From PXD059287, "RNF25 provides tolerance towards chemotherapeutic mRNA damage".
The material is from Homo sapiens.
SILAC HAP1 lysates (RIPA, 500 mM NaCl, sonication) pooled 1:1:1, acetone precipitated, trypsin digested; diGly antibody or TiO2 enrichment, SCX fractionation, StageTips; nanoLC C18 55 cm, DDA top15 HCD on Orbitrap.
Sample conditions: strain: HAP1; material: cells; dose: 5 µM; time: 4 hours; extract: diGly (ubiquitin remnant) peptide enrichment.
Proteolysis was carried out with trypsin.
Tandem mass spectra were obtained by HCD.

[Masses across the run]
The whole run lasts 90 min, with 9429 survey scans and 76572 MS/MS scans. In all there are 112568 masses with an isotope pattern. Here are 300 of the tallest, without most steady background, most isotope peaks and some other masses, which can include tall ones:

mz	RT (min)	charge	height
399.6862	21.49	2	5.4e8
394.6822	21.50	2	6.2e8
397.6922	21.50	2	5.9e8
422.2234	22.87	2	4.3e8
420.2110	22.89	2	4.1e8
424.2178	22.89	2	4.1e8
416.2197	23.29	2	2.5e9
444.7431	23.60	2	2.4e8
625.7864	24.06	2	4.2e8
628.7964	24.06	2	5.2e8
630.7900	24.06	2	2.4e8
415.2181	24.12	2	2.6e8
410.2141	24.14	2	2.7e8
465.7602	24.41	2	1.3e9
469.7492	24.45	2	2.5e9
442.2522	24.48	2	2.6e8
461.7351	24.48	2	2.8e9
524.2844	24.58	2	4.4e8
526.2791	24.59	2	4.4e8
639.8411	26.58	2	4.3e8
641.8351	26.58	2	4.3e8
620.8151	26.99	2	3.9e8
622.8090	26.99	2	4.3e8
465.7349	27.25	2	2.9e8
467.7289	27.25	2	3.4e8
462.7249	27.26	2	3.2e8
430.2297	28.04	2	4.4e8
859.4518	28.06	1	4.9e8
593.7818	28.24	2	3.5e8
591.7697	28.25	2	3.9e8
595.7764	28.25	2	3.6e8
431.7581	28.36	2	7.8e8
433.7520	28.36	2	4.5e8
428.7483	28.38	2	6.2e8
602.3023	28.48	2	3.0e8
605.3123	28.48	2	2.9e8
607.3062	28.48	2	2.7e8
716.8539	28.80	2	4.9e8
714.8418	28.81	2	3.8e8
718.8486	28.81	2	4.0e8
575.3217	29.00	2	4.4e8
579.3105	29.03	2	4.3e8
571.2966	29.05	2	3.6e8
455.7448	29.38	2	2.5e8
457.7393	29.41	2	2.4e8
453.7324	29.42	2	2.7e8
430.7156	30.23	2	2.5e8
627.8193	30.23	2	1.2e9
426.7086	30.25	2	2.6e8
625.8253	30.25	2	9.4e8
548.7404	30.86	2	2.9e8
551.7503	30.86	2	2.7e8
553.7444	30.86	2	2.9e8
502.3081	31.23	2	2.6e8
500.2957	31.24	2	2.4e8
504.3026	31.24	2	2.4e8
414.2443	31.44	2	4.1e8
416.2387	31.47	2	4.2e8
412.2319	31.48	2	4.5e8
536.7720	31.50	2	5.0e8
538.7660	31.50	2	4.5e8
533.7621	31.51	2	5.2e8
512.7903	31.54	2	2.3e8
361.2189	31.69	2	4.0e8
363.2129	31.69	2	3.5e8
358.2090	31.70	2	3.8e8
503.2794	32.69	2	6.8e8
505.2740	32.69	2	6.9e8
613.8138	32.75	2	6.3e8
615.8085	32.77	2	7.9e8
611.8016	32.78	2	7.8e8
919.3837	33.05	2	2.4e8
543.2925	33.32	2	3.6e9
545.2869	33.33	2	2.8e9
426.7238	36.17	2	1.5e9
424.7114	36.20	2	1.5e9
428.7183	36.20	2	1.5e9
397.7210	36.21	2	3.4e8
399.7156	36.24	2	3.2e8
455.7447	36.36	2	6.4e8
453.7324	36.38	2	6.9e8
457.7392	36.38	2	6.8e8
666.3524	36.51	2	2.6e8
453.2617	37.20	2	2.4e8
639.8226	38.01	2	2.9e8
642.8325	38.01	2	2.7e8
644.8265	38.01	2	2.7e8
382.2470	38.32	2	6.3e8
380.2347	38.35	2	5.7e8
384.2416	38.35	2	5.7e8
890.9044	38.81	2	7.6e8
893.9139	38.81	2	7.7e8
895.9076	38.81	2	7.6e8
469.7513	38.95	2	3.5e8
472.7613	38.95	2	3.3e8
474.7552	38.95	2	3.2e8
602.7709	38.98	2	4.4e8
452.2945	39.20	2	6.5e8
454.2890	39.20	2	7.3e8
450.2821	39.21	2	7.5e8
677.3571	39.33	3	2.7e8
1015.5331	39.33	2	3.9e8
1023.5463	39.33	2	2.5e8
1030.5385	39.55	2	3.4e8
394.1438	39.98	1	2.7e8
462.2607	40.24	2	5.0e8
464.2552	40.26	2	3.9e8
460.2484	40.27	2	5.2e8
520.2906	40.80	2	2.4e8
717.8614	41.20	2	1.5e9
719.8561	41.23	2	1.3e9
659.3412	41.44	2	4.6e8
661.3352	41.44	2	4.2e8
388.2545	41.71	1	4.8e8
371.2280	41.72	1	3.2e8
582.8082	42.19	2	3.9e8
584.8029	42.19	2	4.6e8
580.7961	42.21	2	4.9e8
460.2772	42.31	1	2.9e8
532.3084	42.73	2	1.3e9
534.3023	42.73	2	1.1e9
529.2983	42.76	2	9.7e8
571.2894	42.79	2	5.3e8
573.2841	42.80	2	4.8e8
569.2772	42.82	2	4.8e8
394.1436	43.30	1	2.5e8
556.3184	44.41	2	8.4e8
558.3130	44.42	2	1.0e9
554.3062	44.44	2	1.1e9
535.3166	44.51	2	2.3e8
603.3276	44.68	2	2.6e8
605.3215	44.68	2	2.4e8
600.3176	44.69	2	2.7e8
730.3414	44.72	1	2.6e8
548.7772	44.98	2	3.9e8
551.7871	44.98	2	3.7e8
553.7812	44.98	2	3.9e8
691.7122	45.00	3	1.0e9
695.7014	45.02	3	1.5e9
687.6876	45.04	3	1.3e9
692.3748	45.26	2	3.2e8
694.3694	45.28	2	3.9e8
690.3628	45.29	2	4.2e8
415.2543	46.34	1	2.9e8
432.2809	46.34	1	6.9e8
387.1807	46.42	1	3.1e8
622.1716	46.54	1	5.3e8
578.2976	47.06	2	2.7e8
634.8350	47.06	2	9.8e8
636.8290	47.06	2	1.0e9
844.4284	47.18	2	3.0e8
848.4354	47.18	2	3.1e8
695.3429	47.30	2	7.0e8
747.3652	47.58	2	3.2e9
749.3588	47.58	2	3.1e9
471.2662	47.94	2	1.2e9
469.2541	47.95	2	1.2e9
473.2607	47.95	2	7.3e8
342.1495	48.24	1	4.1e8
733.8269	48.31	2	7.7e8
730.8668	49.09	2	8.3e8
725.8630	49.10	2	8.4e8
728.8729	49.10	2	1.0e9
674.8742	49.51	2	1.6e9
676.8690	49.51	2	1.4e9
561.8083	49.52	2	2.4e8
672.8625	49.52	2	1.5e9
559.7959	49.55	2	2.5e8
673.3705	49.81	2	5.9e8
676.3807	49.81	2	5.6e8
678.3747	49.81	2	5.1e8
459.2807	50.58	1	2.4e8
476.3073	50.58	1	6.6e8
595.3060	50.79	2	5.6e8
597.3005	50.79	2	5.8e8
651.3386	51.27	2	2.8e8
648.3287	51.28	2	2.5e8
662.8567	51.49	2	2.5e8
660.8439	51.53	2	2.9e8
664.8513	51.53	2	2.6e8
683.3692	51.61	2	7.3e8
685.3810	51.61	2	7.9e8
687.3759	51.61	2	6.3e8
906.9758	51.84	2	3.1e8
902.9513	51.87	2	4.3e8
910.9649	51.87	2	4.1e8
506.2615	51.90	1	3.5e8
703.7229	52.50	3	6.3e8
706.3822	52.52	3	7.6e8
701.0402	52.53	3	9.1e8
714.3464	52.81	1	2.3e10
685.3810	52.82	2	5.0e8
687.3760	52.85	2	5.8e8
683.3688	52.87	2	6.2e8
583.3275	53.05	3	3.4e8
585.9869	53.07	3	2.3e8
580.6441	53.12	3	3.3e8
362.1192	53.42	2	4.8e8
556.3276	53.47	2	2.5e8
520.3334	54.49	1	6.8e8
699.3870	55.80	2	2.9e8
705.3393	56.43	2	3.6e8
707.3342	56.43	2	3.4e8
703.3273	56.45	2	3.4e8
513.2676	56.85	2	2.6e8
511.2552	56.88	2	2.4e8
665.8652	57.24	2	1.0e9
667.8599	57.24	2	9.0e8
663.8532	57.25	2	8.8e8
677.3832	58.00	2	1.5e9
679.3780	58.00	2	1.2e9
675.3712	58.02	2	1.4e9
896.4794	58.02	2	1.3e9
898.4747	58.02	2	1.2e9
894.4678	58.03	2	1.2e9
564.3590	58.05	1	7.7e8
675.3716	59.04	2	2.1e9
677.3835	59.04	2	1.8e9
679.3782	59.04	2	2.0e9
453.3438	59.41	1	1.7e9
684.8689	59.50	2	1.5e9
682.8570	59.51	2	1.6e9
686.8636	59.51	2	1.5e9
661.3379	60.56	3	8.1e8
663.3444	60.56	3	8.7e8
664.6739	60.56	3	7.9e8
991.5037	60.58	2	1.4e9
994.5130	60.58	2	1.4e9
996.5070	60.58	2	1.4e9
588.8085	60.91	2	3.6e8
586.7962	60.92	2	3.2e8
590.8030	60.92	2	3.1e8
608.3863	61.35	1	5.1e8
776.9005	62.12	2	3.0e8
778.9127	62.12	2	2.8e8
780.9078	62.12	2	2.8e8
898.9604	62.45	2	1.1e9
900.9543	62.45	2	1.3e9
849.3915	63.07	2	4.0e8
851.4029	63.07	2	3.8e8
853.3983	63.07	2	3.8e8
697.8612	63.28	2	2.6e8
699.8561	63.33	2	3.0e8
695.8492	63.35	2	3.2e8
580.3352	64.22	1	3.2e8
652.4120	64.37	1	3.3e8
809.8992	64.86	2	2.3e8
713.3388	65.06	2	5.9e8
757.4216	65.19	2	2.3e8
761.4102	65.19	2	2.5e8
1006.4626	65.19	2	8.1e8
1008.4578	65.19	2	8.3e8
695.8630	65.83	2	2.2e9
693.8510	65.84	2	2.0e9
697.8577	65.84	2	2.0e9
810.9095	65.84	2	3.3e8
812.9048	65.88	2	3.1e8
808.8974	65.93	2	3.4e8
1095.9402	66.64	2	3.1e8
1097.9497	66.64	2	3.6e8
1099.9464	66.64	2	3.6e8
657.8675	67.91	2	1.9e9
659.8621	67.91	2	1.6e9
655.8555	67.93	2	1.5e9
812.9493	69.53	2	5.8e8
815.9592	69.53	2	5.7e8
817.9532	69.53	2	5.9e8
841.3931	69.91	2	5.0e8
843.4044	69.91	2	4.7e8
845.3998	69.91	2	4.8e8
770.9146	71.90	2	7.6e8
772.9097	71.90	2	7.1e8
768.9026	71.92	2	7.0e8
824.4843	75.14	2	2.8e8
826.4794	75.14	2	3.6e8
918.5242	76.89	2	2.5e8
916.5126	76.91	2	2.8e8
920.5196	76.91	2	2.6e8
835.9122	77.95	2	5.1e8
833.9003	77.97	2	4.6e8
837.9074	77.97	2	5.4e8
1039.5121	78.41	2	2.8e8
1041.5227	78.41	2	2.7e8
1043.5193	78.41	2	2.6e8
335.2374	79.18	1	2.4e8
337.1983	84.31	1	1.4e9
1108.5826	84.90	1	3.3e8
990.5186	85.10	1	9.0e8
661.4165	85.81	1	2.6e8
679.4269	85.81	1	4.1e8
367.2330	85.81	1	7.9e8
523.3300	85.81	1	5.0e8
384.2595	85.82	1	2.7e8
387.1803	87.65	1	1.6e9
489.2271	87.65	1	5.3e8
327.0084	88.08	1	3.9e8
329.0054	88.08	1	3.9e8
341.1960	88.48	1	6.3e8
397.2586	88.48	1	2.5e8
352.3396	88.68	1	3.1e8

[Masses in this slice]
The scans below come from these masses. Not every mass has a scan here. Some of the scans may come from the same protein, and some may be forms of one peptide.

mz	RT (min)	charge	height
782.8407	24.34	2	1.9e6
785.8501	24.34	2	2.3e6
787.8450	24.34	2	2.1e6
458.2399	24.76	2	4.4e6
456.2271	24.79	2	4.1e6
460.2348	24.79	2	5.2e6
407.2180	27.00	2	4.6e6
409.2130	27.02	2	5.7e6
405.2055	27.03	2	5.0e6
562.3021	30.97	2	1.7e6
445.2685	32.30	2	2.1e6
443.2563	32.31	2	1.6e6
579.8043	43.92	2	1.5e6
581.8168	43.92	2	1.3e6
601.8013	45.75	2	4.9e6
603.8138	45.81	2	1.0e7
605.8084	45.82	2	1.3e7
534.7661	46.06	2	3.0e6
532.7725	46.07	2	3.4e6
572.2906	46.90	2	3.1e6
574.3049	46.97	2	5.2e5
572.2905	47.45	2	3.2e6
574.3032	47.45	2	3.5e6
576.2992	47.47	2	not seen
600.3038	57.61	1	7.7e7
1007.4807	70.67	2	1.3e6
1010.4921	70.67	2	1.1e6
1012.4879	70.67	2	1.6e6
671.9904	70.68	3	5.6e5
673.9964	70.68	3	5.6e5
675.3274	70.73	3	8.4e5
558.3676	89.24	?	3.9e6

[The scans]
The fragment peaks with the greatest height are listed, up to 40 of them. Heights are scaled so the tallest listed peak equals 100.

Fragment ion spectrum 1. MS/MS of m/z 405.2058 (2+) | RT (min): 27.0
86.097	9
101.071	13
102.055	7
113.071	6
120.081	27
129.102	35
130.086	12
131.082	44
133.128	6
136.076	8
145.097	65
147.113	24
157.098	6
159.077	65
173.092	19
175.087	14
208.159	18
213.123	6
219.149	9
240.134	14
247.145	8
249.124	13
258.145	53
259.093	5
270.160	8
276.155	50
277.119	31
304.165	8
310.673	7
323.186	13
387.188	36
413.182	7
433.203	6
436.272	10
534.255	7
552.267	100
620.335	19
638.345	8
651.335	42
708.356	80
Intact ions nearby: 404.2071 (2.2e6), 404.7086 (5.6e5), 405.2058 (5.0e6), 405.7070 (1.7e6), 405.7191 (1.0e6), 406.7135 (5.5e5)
Plausible peptides:
1. TGVFEEK (0.99)
Marked peaks: 147.11 (y1 +K), 276.16 (y2 +E), 552.27 (y4 +FE), 651.34 (y5 +V), 708.36 (y6 +G), 159.08 (b2 +TG), 258.15 (b3 +V), 534.26 (b5 +FE), 129.10 (y1-H2O), 130.09 (y1-NH3), 387.19 (y3-H2O), 240.13 (b3-H2O), 131.08 (a2), 157.10 (int. GV), 219.15 (int. VF-CO), 247.15 (int. VF), 249.12 (int. FE-CO), 259.09 (int. EE), 277.12 (int. FE), 304.17 (int. GVF), 102.06 (E immonium), 120.08 (F immonium)

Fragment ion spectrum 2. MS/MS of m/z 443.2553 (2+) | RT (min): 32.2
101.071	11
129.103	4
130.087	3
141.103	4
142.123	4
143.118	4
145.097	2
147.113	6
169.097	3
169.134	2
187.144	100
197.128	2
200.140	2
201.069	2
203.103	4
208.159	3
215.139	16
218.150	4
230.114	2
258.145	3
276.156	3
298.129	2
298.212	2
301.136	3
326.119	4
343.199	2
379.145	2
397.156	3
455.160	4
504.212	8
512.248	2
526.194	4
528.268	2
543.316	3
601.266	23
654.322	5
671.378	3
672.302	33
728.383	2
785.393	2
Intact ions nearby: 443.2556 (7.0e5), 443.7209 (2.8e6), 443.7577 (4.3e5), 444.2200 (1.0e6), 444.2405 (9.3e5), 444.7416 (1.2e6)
Plausible peptides:
1. TIQVPEAK (0.95)
Marked peaks: 147.11 (y1 +K), 218.15 (y2 +A), 543.32 (y5 +VPE), 671.38 (y6 +Q), 215.14 (b2 +TI), 343.20 (b3 +Q), 129.10 (y1-H2O), 130.09 (y1-NH3), 200.14 (y2-H2O), 197.13 (b2-H2O), 187.14 (a2), 101.07 (Q immonium)

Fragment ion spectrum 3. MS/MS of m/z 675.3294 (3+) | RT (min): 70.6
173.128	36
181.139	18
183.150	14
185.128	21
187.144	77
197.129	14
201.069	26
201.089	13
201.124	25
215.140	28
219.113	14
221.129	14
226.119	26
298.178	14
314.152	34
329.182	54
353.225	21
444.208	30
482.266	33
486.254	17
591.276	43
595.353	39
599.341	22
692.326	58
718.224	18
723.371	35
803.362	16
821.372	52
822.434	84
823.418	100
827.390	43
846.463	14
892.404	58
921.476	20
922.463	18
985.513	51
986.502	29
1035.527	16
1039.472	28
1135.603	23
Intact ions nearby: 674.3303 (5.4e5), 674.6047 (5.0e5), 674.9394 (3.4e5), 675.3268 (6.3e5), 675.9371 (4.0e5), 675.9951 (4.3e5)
Plausible peptides:
1. TPQPIGEVYFAETFDSGR(+10.01) (0.99)
Marked peaks: 185.13 (y1 +R(+10.01)), 329.18 (y3 +SG), 444.21 (y4 +D), 591.28 (y5 +F), 692.33 (y6 +T), 821.37 (y7 +E), 892.40 (y8 +A), 1039.47 (y9 +F), 723.37 (b7), 822.43 (b8 +V), 985.51 (b9 +Y), 803.36 (y7-H2O), 201.09 (int. AE), 219.11 (int. FA), 226.12 (int. PQ)

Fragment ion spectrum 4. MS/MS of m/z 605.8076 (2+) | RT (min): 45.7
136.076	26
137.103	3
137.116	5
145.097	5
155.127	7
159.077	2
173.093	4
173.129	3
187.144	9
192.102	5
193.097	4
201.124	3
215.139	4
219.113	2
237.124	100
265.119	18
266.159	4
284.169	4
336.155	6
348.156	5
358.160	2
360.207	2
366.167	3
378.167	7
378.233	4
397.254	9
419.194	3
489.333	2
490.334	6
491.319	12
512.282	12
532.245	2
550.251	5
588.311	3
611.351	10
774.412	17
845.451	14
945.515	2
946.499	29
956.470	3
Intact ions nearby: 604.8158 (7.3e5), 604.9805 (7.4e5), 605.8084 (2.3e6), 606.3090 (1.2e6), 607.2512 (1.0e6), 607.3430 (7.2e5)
Plausible peptides:
1. TYTAYVDLEK(+8.01) (0.99)
Marked peaks: 155.13 (y1 +K(+8.01)), 284.17 (y2 +E), 397.25 (y3 +L), 512.28 (y4 +D), 611.35 (y5 +V), 774.41 (y6 +Y), 845.45 (y7 +A), 946.50 (y8 +T), 265.12 (b2 +TY), 366.17 (b3 +T), 137.12 (y1-H2O), 266.16 (y2-H2O), 348.16 (b3-H2O), 419.19 (b4-H2O), 237.12 (a2), 145.10 (int. TA-CO), 173.09 (int. TA), 336.16 (int. YTA), 358.16 (int. DLE), 378.17 (int. YVD), 136.08 (Y immonium)

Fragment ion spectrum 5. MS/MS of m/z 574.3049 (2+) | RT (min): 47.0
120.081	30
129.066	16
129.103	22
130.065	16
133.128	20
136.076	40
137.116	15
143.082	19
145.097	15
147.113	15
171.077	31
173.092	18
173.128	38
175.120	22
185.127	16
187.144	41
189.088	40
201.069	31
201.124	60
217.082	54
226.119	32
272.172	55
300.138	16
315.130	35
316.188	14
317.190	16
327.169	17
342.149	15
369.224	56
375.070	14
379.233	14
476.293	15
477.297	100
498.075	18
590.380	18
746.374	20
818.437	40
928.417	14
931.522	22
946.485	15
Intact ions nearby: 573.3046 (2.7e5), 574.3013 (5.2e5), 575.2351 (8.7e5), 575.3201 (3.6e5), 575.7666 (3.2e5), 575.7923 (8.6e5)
Plausible peptides:
1. TDIC[+125.0477]IPQTK[+4.0251] (0.70)
Marked peaks: 477.30 (y4), 590.38 (y5 +I), 818.44 (y6 +C[+125.0477]), 931.52 (y7 +I), 217.08 (b2 +TD), 133.13 (y1-H2O), 189.09 (a2), 327.17 (int. PQT)

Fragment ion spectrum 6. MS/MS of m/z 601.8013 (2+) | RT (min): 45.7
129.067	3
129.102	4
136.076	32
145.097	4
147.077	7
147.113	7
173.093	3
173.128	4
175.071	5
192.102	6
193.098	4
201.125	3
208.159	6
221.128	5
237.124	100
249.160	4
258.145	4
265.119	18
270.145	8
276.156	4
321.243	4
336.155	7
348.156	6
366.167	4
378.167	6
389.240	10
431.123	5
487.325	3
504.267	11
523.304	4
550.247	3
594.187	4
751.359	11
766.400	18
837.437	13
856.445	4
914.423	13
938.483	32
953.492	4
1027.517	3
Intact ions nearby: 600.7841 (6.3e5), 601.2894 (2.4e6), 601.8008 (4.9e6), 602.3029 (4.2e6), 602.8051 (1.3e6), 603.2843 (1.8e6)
Compared with scan 4, this peptide measures about 8.01 Da lighter. Shared peaks include scan 4's b2 and b3. Moved by the same mass: scan 4's y1 to 147.11, y2 to 276.16, y3 to 389.24, y4 to 504.27, y6 to 766.40.
Plausible peptides:
1. TYTAYVDLEK (0.99)
Marked peaks: 147.11 (y1 +K), 276.16 (y2 +E), 389.24 (y3 +L), 504.27 (y4 +D), 766.40 (y6 +YV), 837.44 (y7 +A), 938.48 (y8 +T), 265.12 (b2 +TY), 366.17 (b3 +T), 129.10 (y1-H2O), 258.15 (y2-H2O), 348.16 (b3-H2O), 237.12 (a2), 145.10 (int. TA-CO), 173.09 (int. TA), 336.16 (int. YTA), 378.17 (int. YVD), 136.08 (Y immonium)

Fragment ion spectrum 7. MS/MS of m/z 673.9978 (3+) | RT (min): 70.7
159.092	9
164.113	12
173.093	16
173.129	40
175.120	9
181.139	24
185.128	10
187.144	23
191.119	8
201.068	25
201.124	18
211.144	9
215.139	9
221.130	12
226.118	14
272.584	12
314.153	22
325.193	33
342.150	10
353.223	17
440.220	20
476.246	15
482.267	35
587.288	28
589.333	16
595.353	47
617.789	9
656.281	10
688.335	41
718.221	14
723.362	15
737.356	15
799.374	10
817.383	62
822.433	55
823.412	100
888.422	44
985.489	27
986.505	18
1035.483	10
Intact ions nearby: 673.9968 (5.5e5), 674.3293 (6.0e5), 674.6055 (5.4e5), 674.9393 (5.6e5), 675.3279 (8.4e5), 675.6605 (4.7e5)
Relative to scan 3, the neutral mass is about 3.99 Da lighter. The peaks in common include scan 3's b7 and b8. Moved by the same mass: that scan's y1 to 181.14, y3 to 325.19, y4 to 440.22, y5 to 587.29, y6 to 688.34.
Plausible peptides:
1. TPQPIGEVYFAETFDSGR(+6.02) (0.99)
Marked peaks: 181.14 (y1 +R(+6.02)), 325.19 (y3 +SG), 440.22 (y4 +D), 587.29 (y5 +F), 688.34 (y6 +T), 817.38 (y7 +E), 888.42 (y8 +A), 1035.48 (y9 +F), 723.36 (b7), 822.43 (b8 +V), 985.49 (b9 +Y), 164.11 (y1-NH3), 221.13 (y2-NH3), 799.37 (y7-H2O), 211.14 (int. PI), 226.12 (int. PQ)

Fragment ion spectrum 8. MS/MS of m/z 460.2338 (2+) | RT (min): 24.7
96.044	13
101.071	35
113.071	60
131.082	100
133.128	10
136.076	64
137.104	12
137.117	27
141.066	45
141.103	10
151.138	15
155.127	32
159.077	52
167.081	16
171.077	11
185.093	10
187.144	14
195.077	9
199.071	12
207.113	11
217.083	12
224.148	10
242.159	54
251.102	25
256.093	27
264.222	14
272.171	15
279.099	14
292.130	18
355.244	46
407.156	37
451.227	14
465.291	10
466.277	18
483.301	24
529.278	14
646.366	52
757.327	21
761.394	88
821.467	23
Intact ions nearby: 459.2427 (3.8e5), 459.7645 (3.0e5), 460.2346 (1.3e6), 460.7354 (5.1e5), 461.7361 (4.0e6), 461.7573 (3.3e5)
Plausible peptides:
1. GTDYQLSK(+8.01) (0.99)
Marked peaks: 155.13 (y1 +K(+8.01)), 242.16 (y2 +S), 355.24 (y3 +L), 483.30 (y4 +Q), 646.37 (y5 +Y), 761.39 (y6 +D), 159.08 (b2 +GT), 137.12 (y1-H2O), 224.15 (y2-H2O), 465.29 (y4-H2O), 466.28 (y4-NH3), 141.07 (b2-H2O), 256.09 (b3-H2O), 131.08 (a2), 451.23 (parent-H2O++), 199.07 (int. TD-H2O), 217.08 (int. TD), 251.10 (int. DY-CO), 279.10 (int. DY), 292.13 (int. YQ), 407.16 (int. DYQ), 101.07 (Q immonium), 136.08 (Y immonium)

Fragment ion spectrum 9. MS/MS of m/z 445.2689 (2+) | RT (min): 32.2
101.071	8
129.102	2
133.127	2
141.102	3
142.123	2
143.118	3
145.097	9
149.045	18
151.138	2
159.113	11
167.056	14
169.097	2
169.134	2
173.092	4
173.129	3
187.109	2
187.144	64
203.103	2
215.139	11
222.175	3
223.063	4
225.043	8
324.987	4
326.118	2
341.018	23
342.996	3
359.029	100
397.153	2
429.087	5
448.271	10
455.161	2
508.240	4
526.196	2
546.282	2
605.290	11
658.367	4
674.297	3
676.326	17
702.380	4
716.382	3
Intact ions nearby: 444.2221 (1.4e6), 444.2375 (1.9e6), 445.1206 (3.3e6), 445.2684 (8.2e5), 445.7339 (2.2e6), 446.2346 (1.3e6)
Against scan 2, this peptide measures about 4.03 Da heavier. Shared peaks include scan 2's b2. Moved by the same mass: that scan's y1 to 151.14, y2 to 222.18.
Plausible peptides:
1. TIQVPEAK(+4.03) (0.55)
Marked peaks: 151.14 (y1 +K(+4.03)), 222.18 (y2 +A), 448.27 (y4 +PE), 215.14 (b2 +TI), 133.13 (y1-H2O), 658.37 (y6-NH3), 187.14 (a2), 101.07 (Q immonium)

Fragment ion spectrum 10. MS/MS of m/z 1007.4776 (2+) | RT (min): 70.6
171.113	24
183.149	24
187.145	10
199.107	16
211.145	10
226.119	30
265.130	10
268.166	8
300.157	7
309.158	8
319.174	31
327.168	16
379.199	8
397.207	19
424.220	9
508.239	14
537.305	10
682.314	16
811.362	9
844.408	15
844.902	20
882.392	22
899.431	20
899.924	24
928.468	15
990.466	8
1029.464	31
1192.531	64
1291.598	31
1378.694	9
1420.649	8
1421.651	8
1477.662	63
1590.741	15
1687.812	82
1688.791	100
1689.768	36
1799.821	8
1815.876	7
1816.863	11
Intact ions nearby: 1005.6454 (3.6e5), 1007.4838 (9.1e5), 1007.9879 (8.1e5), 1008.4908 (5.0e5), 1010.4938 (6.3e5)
Compared with scan 7, the neutral mass is about 6.03 Da lighter. Moved by the same mass: scan 7's y6 to 682.31, y7 to 811.36, y8 to 882.39, y9 to 1029.46.
Plausible peptides:
1. TPQPIGEVYFAETFDSGR (0.99)
Marked peaks: 319.17 (y3 +SGR), 682.31 (y6 +TFD), 811.36 (y7 +E), 882.39 (y8 +A), 1029.46 (y9 +F), 1192.53 (y10 +Y), 1291.60 (y11 +V), 1420.65 (y12 +E), 1477.66 (y13 +G), 1590.74 (y14 +I), 1687.81 (y15 +P), 844.41 (y15++), 1815.88 (y16 +Q), 199.11 (b2 +TP), 327.17 (b3 +Q), 424.22 (b4 +P), 537.31 (b5 +I), 899.43 (y16-H2O++), 899.92 (y16-NH3++), 309.16 (b3-H2O), 171.11 (a2), 183.15 (int. PI-CO), 211.15 (int. PI), 226.12 (int. PQ), 268.17 (int. PIG), 300.16 (int. IGE), 397.21 (int. PIGE), 1421.65 (y12 13C)

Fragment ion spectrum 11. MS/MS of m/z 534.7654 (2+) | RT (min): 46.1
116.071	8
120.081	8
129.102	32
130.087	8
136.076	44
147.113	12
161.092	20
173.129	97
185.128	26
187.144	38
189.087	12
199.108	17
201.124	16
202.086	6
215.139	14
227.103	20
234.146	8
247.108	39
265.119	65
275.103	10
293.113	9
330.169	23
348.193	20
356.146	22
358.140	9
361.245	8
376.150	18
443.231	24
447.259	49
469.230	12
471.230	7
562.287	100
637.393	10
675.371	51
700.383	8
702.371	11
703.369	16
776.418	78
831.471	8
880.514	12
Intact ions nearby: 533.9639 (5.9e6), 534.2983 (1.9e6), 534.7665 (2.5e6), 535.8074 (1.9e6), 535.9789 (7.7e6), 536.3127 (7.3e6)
Plausible peptides:
1. EYTLDVYR(+10.01) (0.99)
Marked peaks: 185.13 (y1 +R(+10.01)), 348.19 (y2 +Y), 447.26 (y3 +V), 562.29 (y4 +D), 675.37 (y5 +L), 776.42 (y6 +T), 293.11 (b2 +EY), 275.10 (b2-H2O), 376.15 (b3-H2O), 265.12 (a2), 187.14 (int. TL-CO), 215.14 (int. TL), 330.17 (int. TLD), 136.08 (Y immonium)

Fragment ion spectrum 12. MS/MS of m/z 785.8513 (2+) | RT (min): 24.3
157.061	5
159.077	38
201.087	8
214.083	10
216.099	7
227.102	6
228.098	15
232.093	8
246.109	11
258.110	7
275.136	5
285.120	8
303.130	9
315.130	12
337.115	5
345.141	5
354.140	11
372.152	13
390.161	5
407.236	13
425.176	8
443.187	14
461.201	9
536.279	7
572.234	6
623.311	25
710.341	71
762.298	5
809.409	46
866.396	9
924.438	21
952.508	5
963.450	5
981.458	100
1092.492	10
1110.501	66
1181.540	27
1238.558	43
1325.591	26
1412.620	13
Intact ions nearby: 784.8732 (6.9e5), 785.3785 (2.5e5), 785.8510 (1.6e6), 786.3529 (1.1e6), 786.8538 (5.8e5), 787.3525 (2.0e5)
Plausible peptides:
1. SASSGAEGDVSSER(+6.02)EP (0.99)
Marked peaks: 407.24 (y3 +R(+6.02)EP), 536.28 (y4 +E), 623.31 (y5 +S), 710.34 (y6 +S), 809.41 (y7 +V), 924.44 (y8 +D), 981.46 (y9 +G), 1110.50 (y10 +E), 1181.54 (y11 +A), 1238.56 (y12 +G), 1325.59 (y13 +S), 1412.62 (y14 +S), 159.08 (b2 +SA), 246.11 (b3 +S), 390.16 (b5 +SG), 461.20 (b6 +A), 762.30 (b9 +EGD), 227.10 (y2-H2O), 963.45 (y9-H2O), 1092.49 (y10-H2O), 228.10 (b3-H2O), 315.13 (b4-H2O), 372.15 (b5-H2O), 443.19 (b6-H2O), 572.23 (b7-H2O), 201.09 (int. AE), 214.08 (int. SSG-H2O), 216.10 (int. SGA), 232.09 (int. SSG), 258.11 (int. GAE), 303.13 (int. ASSG), 345.14 (int. SGAE)

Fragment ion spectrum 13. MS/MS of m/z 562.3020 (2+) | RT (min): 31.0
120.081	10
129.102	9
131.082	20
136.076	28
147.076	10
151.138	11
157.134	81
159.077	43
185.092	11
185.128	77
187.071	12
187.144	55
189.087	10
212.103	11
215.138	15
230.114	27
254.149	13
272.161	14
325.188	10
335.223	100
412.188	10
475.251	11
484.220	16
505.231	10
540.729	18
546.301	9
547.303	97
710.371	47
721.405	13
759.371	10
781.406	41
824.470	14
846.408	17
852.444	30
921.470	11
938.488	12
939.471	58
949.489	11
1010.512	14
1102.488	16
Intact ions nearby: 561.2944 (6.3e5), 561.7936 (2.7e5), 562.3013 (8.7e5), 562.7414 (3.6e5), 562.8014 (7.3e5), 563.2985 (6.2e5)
Plausible peptides:
1. LASAAYPDPSK(+4.03) (0.99)
Marked peaks: 151.14 (y1 +K(+4.03)), 335.22 (y3 +PS), 547.30 (y5 +PD), 710.37 (y6 +Y), 781.41 (y7 +A), 852.44 (y8 +A), 939.47 (y9 +S), 1010.51 (y10 +A), 185.13 (b2 +LA), 272.16 (b3 +S), 921.47 (y9-H2O), 254.15 (b3-H2O), 325.19 (b4-H2O), 157.13 (a2), 131.08 (int. AS-CO), 159.08 (int. AS), 185.09 (int. PS), 212.10 (int. ASA-H2O), 230.11 (int. ASA), 136.08 (Y immonium)

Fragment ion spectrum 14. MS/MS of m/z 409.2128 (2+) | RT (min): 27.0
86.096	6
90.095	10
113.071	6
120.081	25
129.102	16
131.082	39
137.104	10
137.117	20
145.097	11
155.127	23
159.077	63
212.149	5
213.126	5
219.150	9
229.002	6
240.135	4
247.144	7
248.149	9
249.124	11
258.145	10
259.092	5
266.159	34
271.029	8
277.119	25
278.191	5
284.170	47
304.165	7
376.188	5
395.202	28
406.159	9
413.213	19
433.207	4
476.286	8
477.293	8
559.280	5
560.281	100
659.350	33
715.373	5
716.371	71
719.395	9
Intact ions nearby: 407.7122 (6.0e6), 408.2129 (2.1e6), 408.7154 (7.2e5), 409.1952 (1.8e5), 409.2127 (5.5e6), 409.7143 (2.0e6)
Compared with scan 1, this peptide measures about 8.01 Da heavier. Shared peaks include that scan's b2 and b3. Moved by the same mass: that scan's y1 to 155.13, y2 to 284.17, y4 to 560.28, y5 to 659.35, y6 to 716.37.
Plausible peptides:
1. TGVFEEK(+8.01) (0.99)
Marked peaks: 155.13 (y1 +K(+8.01)), 284.17 (y2 +E), 413.21 (y3 +E), 560.28 (y4 +F), 659.35 (y5 +V), 716.37 (y6 +G), 159.08 (b2 +TG), 258.15 (b3 +V), 137.12 (y1-H2O), 266.16 (y2-H2O), 395.20 (y3-H2O), 240.14 (b3-H2O), 131.08 (a2), 219.15 (int. VF-CO), 247.14 (int. VF), 249.12 (int. FE-CO), 259.09 (int. EE), 277.12 (int. FE), 304.17 (int. GVF), 376.19 (int. VFE), 406.16 (int. FEE), 433.21 (int. GVFE), 120.08 (F immonium)

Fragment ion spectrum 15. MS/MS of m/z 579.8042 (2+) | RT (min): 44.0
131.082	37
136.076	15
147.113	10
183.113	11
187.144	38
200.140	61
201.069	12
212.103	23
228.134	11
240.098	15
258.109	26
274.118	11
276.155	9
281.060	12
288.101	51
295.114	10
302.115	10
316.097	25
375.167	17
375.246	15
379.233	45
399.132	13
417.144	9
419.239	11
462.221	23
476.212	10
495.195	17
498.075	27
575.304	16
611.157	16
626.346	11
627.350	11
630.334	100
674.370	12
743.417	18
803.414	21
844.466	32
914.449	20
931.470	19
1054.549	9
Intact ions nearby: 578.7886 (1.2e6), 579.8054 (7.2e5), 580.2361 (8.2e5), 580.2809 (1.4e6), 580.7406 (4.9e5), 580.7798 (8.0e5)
Plausible peptides:
1. NLQEVLGEEK (0.99)
Marked peaks: 147.11 (y1 +K), 276.16 (y2 +E), 462.22 (y4 +GE), 575.30 (y5 +L), 674.37 (y6 +V), 803.41 (y7 +E), 931.47 (y8 +Q), 228.13 (b2 +NL), 914.45 (y8-NH3), 200.14 (a2)

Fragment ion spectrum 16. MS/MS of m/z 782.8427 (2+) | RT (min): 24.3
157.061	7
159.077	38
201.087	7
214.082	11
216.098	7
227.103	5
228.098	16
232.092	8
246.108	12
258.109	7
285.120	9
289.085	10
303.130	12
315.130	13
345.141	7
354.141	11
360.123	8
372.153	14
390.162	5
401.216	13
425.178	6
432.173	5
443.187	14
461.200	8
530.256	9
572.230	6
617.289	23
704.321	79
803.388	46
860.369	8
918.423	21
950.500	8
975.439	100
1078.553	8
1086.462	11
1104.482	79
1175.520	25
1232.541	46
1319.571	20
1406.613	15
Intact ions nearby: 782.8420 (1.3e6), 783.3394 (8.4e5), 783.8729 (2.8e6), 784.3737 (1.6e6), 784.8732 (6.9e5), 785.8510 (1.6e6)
Compared with scan 12, the neutral mass is about 6.02 Da lighter. The peaks in common include scan 12's b2, b3, b5 and b6. Moved by the same mass: scan 12's y3 to 401.22, y4 to 530.26, y5 to 617.29, y6 to 704.32, y7 to 803.39.
Plausible peptides:
1. SASSGAEGDVSSEREP (0.99)
Marked peaks: 401.22 (y3 +REP), 530.26 (y4 +E), 617.29 (y5 +S), 704.32 (y6 +S), 803.39 (y7 +V), 918.42 (y8 +D), 975.44 (y9 +G), 1104.48 (y10 +E), 1175.52 (y11 +A), 1232.54 (y12 +G), 1319.57 (y13 +S), 1406.61 (y14 +S), 159.08 (b2 +SA), 246.11 (b3 +S), 390.16 (b5 +SG), 461.20 (b6 +A), 227.10 (y2-H2O), 1086.46 (y10-H2O), 228.10 (b3-H2O), 315.13 (b4-H2O), 372.15 (b5-H2O), 443.19 (b6-H2O), 572.23 (b7-H2O), 201.09 (int. AE), 214.08 (int. SSG-H2O), 216.10 (int. SGA), 232.09 (int. SSG), 258.11 (int. GAE), 303.13 (int. ASSG), 345.14 (int. SGAE)

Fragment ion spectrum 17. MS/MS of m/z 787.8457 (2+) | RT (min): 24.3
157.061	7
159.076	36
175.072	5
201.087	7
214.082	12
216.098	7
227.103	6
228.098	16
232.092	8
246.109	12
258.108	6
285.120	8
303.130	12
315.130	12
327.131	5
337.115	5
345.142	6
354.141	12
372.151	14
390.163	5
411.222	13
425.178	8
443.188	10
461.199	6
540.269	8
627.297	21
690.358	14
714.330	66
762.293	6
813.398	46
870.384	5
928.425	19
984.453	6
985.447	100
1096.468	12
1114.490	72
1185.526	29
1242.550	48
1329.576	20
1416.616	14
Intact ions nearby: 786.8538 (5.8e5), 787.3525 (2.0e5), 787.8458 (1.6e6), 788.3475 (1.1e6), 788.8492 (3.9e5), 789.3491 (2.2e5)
Relative to scan 16, the neutral mass is about 10.01 Da heavier. Shared peaks include scan 16's b2, b3, b5 and b6. Moved by the same mass: that scan's y3 to 411.22, y4 to 540.27, y5 to 627.30, y6 to 714.33, y7 to 813.40.
Plausible peptides:
1. SASSGAEGDVSSER(+10.01)EP (0.99)
Marked peaks: 411.22 (y3 +R(+10.01)EP), 540.27 (y4 +E), 627.30 (y5 +S), 714.33 (y6 +S), 813.40 (y7 +V), 928.43 (y8 +D), 985.45 (y9 +G), 1114.49 (y10 +E), 1185.53 (y11 +A), 1242.55 (y12 +G), 1329.58 (y13 +S), 1416.62 (y14 +S), 159.08 (b2 +SA), 246.11 (b3 +S), 390.16 (b5 +SG), 461.20 (b6 +A), 762.29 (b9 +EGD), 227.10 (y2-H2O), 228.10 (b3-H2O), 315.13 (b4-H2O), 372.15 (b5-H2O), 443.19 (b6-H2O), 157.06 (int. SS-H2O), 175.07 (int. SS), 201.09 (int. AE), 214.08 (int. SSG-H2O), 216.10 (int. SGA), 232.09 (int. SSG), 258.11 (int. GAE), 303.13 (int. ASSG), 345.14 (int. SGAE)

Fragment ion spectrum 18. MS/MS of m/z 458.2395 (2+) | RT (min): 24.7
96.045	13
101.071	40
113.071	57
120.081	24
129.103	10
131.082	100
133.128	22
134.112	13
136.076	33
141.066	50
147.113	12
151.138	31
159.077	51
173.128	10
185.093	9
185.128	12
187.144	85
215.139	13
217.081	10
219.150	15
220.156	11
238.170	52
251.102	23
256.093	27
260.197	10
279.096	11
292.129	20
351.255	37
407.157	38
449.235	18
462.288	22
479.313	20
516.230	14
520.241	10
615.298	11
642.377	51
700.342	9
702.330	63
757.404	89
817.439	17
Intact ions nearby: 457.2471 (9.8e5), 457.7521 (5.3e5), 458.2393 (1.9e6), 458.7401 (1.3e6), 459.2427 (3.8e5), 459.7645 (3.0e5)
Compared with scan 8, this peptide measures about 3.99 Da lighter. Recurring here: that scan's b2. Shifted by that mass: that scan's y1 to 151.14, y2 to 238.17, y3 to 351.26, y4 to 479.31, y5 to 642.38.
Plausible peptides:
1. GTDYQLSK(+4.03) (0.99)
Marked peaks: 151.14 (y1 +K(+4.03)), 238.17 (y2 +S), 351.26 (y3 +L), 479.31 (y4 +Q), 642.38 (y5 +Y), 757.40 (y6 +D), 159.08 (b2 +GT), 133.13 (y1-H2O), 134.11 (y1-NH3), 462.29 (y4-NH3), 141.07 (b2-H2O), 256.09 (b3-H2O), 131.08 (a2), 449.24 (parent-H2O++), 217.08 (int. TD), 251.10 (int. DY-CO), 279.10 (int. DY), 292.13 (int. YQ), 407.16 (int. DYQ), 520.24 (int. DYQL), 101.07 (Q immonium), 136.08 (Y immonium)

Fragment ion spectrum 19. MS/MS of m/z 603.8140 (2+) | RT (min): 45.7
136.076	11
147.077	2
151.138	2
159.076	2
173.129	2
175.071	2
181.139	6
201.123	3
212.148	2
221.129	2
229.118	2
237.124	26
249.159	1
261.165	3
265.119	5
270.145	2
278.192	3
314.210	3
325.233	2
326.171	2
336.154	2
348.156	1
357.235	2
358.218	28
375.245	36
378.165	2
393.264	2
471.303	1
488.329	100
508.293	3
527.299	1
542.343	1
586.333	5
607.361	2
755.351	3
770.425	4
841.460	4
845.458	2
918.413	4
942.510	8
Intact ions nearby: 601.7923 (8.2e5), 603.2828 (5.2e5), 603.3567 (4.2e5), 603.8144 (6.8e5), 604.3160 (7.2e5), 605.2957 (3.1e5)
Relative to scan 6, the neutral mass is about 4.03 Da heavier. Shared peaks include that scan's b2. Moved by the same mass: scan 6's y1 to 151.14, y3 to 393.26, y4 to 508.29, y6 to 770.43, y7 to 841.46.
Plausible peptides:
1. TYTAYVDLEK(+4.03) (0.98)
Marked peaks: 151.14 (y1 +K(+4.03)), 393.26 (y3 +LE), 508.29 (y4 +D), 607.36 (y5 +V), 770.43 (y6 +Y), 841.46 (y7 +A), 942.51 (y8 +T), 265.12 (b2 +TY), 348.16 (b3-H2O), 237.12 (a2), 336.15 (int. YTA), 378.17 (int. YVD), 136.08 (Y immonium)

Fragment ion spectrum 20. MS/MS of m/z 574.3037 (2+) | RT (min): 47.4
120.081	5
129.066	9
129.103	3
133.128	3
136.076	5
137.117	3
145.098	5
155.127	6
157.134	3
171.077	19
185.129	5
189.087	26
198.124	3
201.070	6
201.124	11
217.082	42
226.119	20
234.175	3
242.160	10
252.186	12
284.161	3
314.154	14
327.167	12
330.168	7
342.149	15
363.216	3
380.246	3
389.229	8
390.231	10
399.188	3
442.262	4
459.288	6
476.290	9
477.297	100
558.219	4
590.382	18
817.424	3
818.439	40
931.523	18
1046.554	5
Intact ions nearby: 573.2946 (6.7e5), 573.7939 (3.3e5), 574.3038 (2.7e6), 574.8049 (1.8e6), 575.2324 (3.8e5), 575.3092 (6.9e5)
Plausible peptides:
1. TDIC[+125.0477]IPQTK[+4.0251] (0.90)
Marked peaks: 252.19 (y2 +TK[+4.0251]), 380.25 (y3 +Q), 477.30 (y4 +P), 590.38 (y5 +I), 818.44 (y6 +C[+125.0477]), 931.52 (y7 +I), 1046.55 (y8 +D), 217.08 (b2 +TD), 330.17 (b3 +I), 558.22 (b4 +C[+125.0477]), 133.13 (y1-H2O), 234.18 (y2-H2O), 363.22 (y3-NH3), 459.29 (y4-H2O), 189.09 (a2), 198.12 (int. PQ-CO), 226.12 (int. PQ), 314.15 (int. IC[+125.0477]-CO), 327.17 (int. PQT), 342.15 (int. IC[+125.0477])

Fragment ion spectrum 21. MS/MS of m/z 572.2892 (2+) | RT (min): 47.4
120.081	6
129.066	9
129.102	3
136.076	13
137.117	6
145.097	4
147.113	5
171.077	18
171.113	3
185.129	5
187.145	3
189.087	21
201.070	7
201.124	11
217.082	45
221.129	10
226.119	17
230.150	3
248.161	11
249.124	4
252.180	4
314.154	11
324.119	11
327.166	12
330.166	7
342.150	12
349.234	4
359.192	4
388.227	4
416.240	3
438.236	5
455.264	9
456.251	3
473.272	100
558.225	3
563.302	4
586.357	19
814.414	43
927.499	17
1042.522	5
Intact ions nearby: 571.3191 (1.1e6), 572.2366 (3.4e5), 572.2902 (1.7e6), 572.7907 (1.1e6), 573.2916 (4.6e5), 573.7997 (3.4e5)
Compared with scan 20, this peptide measures about 4.03 Da lighter. Shared peaks include that scan's b2, b3 and b4. Shifted by that mass: that scan's y2 to 248.16, y4 to 473.27, y5 to 586.36, y6 to 814.41, y7 to 927.50.
Plausible peptides:
1. TDIC[+125.0477]IPQTK (0.90)
Marked peaks: 147.11 (y1 +K), 248.16 (y2 +T), 473.27 (y4 +PQ), 586.36 (y5 +I), 814.41 (y6 +C[+125.0477]), 927.50 (y7 +I), 1042.52 (y8 +D), 217.08 (b2 +TD), 330.17 (b3 +I), 558.23 (b4 +C[+125.0477]), 129.10 (y1-H2O), 230.15 (y2-H2O), 359.19 (y3-NH3), 455.26 (y4-H2O), 456.25 (y4-NH3), 189.09 (a2), 226.12 (int. PQ), 314.15 (int. IC[+125.0477]-CO), 327.17 (int. PQT), 342.15 (int. IC[+125.0477])

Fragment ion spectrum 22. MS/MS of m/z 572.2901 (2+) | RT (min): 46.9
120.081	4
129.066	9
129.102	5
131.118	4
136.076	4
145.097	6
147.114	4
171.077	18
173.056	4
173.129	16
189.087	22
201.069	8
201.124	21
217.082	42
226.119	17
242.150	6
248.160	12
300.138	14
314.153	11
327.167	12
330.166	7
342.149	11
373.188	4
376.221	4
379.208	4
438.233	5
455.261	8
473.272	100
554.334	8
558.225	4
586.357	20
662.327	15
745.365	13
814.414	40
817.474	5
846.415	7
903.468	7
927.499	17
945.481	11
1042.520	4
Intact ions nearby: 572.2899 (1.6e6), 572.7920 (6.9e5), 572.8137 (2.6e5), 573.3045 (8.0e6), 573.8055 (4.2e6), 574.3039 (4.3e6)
The same precursor as scan 21. Shared peaks include that scan's b4, y1, y2, y4, y5, y6, y7 and y8.
Plausible peptides:
1. TDIC[+125.0477]IPQTK (0.90)
Marked peaks: 147.11 (y1 +K), 248.16 (y2 +T), 376.22 (y3 +Q), 473.27 (y4 +P), 586.36 (y5 +I), 814.41 (y6 +C[+125.0477]), 927.50 (y7 +I), 1042.52 (y8 +D), 217.08 (b2 +TD), 330.17 (b3 +I), 558.23 (b4 +C[+125.0477]), 129.10 (y1-H2O), 455.26 (y4-H2O), 189.09 (a2), 226.12 (int. PQ), 314.15 (int. IC[+125.0477]-CO), 327.17 (int. PQT), 342.15 (int. IC[+125.0477])

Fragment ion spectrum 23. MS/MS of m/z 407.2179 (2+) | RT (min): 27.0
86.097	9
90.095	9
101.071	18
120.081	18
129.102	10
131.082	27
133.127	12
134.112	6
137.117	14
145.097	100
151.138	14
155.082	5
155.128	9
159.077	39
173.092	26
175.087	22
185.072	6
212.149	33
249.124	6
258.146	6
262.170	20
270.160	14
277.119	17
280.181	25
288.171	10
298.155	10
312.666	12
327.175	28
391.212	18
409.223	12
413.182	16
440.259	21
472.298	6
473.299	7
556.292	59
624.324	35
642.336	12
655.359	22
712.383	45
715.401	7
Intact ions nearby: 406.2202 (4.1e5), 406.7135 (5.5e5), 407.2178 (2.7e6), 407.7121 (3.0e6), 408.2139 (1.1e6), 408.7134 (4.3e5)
Relative to scan 1, this peptide measures about 4.02 Da heavier. Recurring here: scan 1's b2 and b3. Moved by the same mass: scan 1's y1 to 151.14, y2 to 280.18, y4 to 556.29, y5 to 655.36, y6 to 712.38.
Plausible peptides:
1. TGVFEEK(+4.03) (0.99)
Marked peaks: 151.14 (y1 +K(+4.03)), 280.18 (y2 +E), 409.22 (y3 +E), 556.29 (y4 +F), 655.36 (y5 +V), 712.38 (y6 +G), 159.08 (b2 +TG), 258.15 (b3 +V), 133.13 (y1-H2O), 134.11 (y1-NH3), 262.17 (y2-H2O), 391.21 (y3-H2O), 131.08 (a2), 120.08 (F immonium)

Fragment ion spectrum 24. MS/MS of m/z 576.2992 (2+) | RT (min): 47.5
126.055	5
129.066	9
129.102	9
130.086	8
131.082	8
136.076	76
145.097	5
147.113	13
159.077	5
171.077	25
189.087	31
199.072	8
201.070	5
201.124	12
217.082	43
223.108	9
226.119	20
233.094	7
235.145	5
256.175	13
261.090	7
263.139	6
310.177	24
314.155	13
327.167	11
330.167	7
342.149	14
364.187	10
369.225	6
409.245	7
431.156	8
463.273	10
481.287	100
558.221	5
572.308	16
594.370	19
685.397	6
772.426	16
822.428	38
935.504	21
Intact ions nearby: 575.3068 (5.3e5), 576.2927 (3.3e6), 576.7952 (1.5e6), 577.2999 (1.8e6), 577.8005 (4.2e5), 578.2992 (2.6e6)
Against scan 22, this peptide measures about 8.02 Da heavier. The peaks in common include scan 22's b2, b3 and b4. Moved by the same mass: that scan's y2 to 256.18, y4 to 481.29, y5 to 594.37, y6 to 822.43, y7 to 935.50.
Plausible peptides:
1. TDIC[+125.0477]IPQTK[+8.0142] (0.75)
Marked peaks: 256.18 (y2 +TK[+8.0142]), 481.29 (y4 +PQ), 594.37 (y5 +I), 822.43 (y6 +C[+125.0477]), 935.50 (y7 +I), 217.08 (b2 +TD), 330.17 (b3 +I), 558.22 (b4 +C[+125.0477]), 463.27 (y4-H2O), 199.07 (b2-H2O), 189.09 (a2), 226.12 (int. PQ), 314.16 (int. IC[+125.0477]-CO), 327.17 (int. PQT), 342.15 (int. IC[+125.0477])

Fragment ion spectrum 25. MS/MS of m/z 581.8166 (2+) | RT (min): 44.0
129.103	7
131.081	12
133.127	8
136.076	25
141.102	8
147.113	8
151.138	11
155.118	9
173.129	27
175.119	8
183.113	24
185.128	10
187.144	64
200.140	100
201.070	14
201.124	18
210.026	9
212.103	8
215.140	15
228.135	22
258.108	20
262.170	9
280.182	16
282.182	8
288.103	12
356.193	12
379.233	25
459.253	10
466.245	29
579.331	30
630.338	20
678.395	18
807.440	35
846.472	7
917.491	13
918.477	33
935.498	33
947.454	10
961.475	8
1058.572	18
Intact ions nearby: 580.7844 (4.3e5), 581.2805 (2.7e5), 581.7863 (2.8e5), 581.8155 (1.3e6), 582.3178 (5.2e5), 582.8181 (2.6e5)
Compared with scan 15, this peptide measures about 4.02 Da heavier. Shared peaks include scan 15's b2. Moved by the same mass: scan 15's y1 to 151.14, y2 to 280.18, y4 to 466.25, y5 to 579.33, y6 to 678.40.
Plausible peptides:
1. NLQEVLGEEK(+4.03) (0.99)
Marked peaks: 151.14 (y1 +K(+4.03)), 280.18 (y2 +E), 466.25 (y4 +GE), 579.33 (y5 +L), 678.40 (y6 +V), 807.44 (y7 +E), 935.50 (y8 +Q), 228.14 (b2 +NL), 356.19 (b3 +Q), 133.13 (y1-H2O), 262.17 (y2-H2O), 917.49 (y8-H2O), 918.48 (y8-NH3), 459.25 (y8-H2O++), 200.14 (a2), 258.11 (int. QE)

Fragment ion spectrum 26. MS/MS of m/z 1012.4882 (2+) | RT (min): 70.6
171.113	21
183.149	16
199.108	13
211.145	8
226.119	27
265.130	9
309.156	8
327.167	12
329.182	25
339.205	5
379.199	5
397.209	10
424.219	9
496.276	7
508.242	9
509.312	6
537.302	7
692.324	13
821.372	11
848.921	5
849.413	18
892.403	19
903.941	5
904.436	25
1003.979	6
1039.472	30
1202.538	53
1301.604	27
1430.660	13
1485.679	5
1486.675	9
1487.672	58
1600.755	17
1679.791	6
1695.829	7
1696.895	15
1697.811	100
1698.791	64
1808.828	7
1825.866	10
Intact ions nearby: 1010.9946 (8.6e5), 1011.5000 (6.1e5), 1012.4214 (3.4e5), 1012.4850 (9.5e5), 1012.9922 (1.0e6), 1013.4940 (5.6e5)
The same neutral mass as scan 3, at another charge and at about the same time. Recurring here: that scan's y3, y6, y7, y8 and y9.
Plausible peptides:
1. TPQPIGEVYFAETFDSGR(+10.01) (0.99)
Marked peaks: 329.18 (y3 +SGR(+10.01)), 692.32 (y6 +TFD), 821.37 (y7 +E), 892.40 (y8 +A), 1039.47 (y9 +F), 1202.54 (y10 +Y), 1301.60 (y11 +V), 1430.66 (y12 +E), 1487.67 (y13 +G), 1600.76 (y14 +I), 1697.81 (y15 +P), 849.41 (y15++), 1825.87 (y16 +Q), 199.11 (b2 +TP), 327.17 (b3 +Q), 424.22 (b4 +P), 537.30 (b5 +I), 1679.79 (y15-H2O), 1808.83 (y16-NH3), 904.44 (y16-H2O++), 309.16 (b3-H2O), 171.11 (a2), 509.31 (a5), 1003.98 (parent-NH3++), 183.15 (int. PI-CO), 211.15 (int. PI), 226.12 (int. PQ), 339.21 (int. QPI), 397.21 (int. PIGE), 496.28 (int. PIGEV)

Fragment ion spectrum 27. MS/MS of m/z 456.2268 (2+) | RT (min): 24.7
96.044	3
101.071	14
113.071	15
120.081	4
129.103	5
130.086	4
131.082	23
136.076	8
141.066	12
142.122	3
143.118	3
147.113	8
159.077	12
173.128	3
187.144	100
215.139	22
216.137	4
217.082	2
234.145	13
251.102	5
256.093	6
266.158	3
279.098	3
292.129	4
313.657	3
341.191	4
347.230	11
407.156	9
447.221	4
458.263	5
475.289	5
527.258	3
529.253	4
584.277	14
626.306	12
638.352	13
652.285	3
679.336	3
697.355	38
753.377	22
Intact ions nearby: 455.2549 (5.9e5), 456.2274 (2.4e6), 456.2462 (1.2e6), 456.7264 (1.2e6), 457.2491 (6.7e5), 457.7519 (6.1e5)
Relative to scan 18, this peptide measures about 4.03 Da lighter. The peaks in common include that scan's b2. Moved by the same mass: that scan's y1 to 147.11, y2 to 234.15, y3 to 347.23, y4 to 475.29, y5 to 638.35.
Plausible peptides:
1. GTDYQLSK (0.99)
Marked peaks: 147.11 (y1 +K), 234.15 (y2 +S), 347.23 (y3 +L), 475.29 (y4 +Q), 638.35 (y5 +Y), 753.38 (y6 +D), 159.08 (b2 +GT), 129.10 (y1-H2O), 130.09 (y1-NH3), 216.14 (y2-H2O), 458.26 (y4-NH3), 141.07 (b2-H2O), 256.09 (b3-H2O), 131.08 (a2), 447.22 (parent-H2O++), 407.16 (int. DYQ), 101.07 (Q immonium), 136.08 (Y immonium)

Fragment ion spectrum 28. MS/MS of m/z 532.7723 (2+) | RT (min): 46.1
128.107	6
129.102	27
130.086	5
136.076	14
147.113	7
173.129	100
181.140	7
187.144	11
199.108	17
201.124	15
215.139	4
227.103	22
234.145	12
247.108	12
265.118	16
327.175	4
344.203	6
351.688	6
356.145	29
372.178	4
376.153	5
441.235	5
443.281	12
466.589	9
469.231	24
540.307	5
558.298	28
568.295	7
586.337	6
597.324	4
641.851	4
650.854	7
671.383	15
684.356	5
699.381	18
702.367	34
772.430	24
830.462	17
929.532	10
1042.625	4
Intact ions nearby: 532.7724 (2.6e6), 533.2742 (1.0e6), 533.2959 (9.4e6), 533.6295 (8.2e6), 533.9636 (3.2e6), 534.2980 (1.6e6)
Against scan 11, the neutral mass is about 3.99 Da lighter. Moved by the same mass: that scan's y1 to 181.14, y2 to 344.20, y4 to 558.30, y5 to 671.38, y6 to 772.43.
Plausible peptides:
1. EYTLDVYR(+6.02) (0.99)
Marked peaks: 181.14 (y1 +R(+6.02)), 344.20 (y2 +Y), 558.30 (y4 +DV), 671.38 (y5 +L), 772.43 (y6 +T), 327.18 (y2-NH3), 376.15 (b3-H2O), 265.12 (a2), 136.08 (Y immonium)

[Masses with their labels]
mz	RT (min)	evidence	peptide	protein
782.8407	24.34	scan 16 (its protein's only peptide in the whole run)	SASSGAEGDVSSEREP	DTD1 (rests on one peptide)
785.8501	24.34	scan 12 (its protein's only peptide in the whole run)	SASSGAEGDVSSER(+6.02)EP	DTD1 (rests on one peptide)
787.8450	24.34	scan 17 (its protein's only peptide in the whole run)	SASSGAEGDVSSER(+10.01)EP	DTD1 (rests on one peptide)
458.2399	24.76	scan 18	GTDYQLSK(+4.03)	YARS1
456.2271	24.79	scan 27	GTDYQLSK	YARS1
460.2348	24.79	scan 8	GTDYQLSK(+8.01)	YARS1
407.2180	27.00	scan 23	TGVFEEK(+4.03)	CLGN
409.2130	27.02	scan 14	TGVFEEK(+8.01)	CLGN
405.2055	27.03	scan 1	TGVFEEK	CLGN
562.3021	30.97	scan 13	LASAAYPDPSK(+4.03)	YARS1
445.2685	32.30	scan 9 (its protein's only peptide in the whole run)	TIQVPEAK(+4.03) (uncertain)	ARFGEF3, if the peptide is right (rests on one peptide)
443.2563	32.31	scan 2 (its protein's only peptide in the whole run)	TIQVPEAK	ARFGEF3 (rests on one peptide)
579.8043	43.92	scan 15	NLQEVLGEEK	YARS1
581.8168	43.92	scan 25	NLQEVLGEEK(+4.03)	YARS1
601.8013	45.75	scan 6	TYTAYVDLEK	YARS1
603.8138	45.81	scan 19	TYTAYVDLEK(+4.03)	YARS1
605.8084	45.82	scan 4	TYTAYVDLEK(+8.01)	YARS1
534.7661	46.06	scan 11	EYTLDVYR(+10.01)	YARS1
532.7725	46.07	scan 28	EYTLDVYR(+6.02)	YARS1
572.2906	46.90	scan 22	TDIC[+125.0477]IPQTK	CLGN
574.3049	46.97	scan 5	TDIC[+125.0477]IPQTK[+4.0251] (uncertain)	CLGN, if the peptide is right
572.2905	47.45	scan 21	TDIC[+125.0477]IPQTK	CLGN
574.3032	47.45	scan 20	TDIC[+125.0477]IPQTK[+4.0251]	CLGN
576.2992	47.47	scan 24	TDIC[+125.0477]IPQTK[+8.0142] (uncertain)	CLGN, if the peptide is right
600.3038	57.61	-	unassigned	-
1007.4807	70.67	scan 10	TPQPIGEVYFAETFDSGR	CLGN
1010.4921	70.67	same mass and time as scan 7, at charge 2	TPQPIGEVYFAETFDSGR(+6.02)	CLGN
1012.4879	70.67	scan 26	TPQPIGEVYFAETFDSGR(+10.01)	CLGN
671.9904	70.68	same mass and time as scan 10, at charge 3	TPQPIGEVYFAETFDSGR	CLGN
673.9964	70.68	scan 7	TPQPIGEVYFAETFDSGR(+6.02)	CLGN
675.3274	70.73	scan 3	TPQPIGEVYFAETFDSGR(+10.01)	CLGN
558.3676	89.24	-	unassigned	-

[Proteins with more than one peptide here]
- Scans 1, 3, 7, 10, 14, 20, 21, 22, 23 and 26: 3 peptides of Calmegin (CLGN, O14967). These scans cover residues 53-70, 202-208 and 508-516 of its 610 residues. Scans 5 and 24 may belong here too.
- Scans 4, 6, 8, 11, 13, 15, 18, 19, 25, 27 and 28: 5 peptides of Tyrosine--tRNA ligase, cytoplasmic (YARS1, P54577). These scans cover residues 17-26, 120-135, 288-297 and 336-346 of its 528 residues.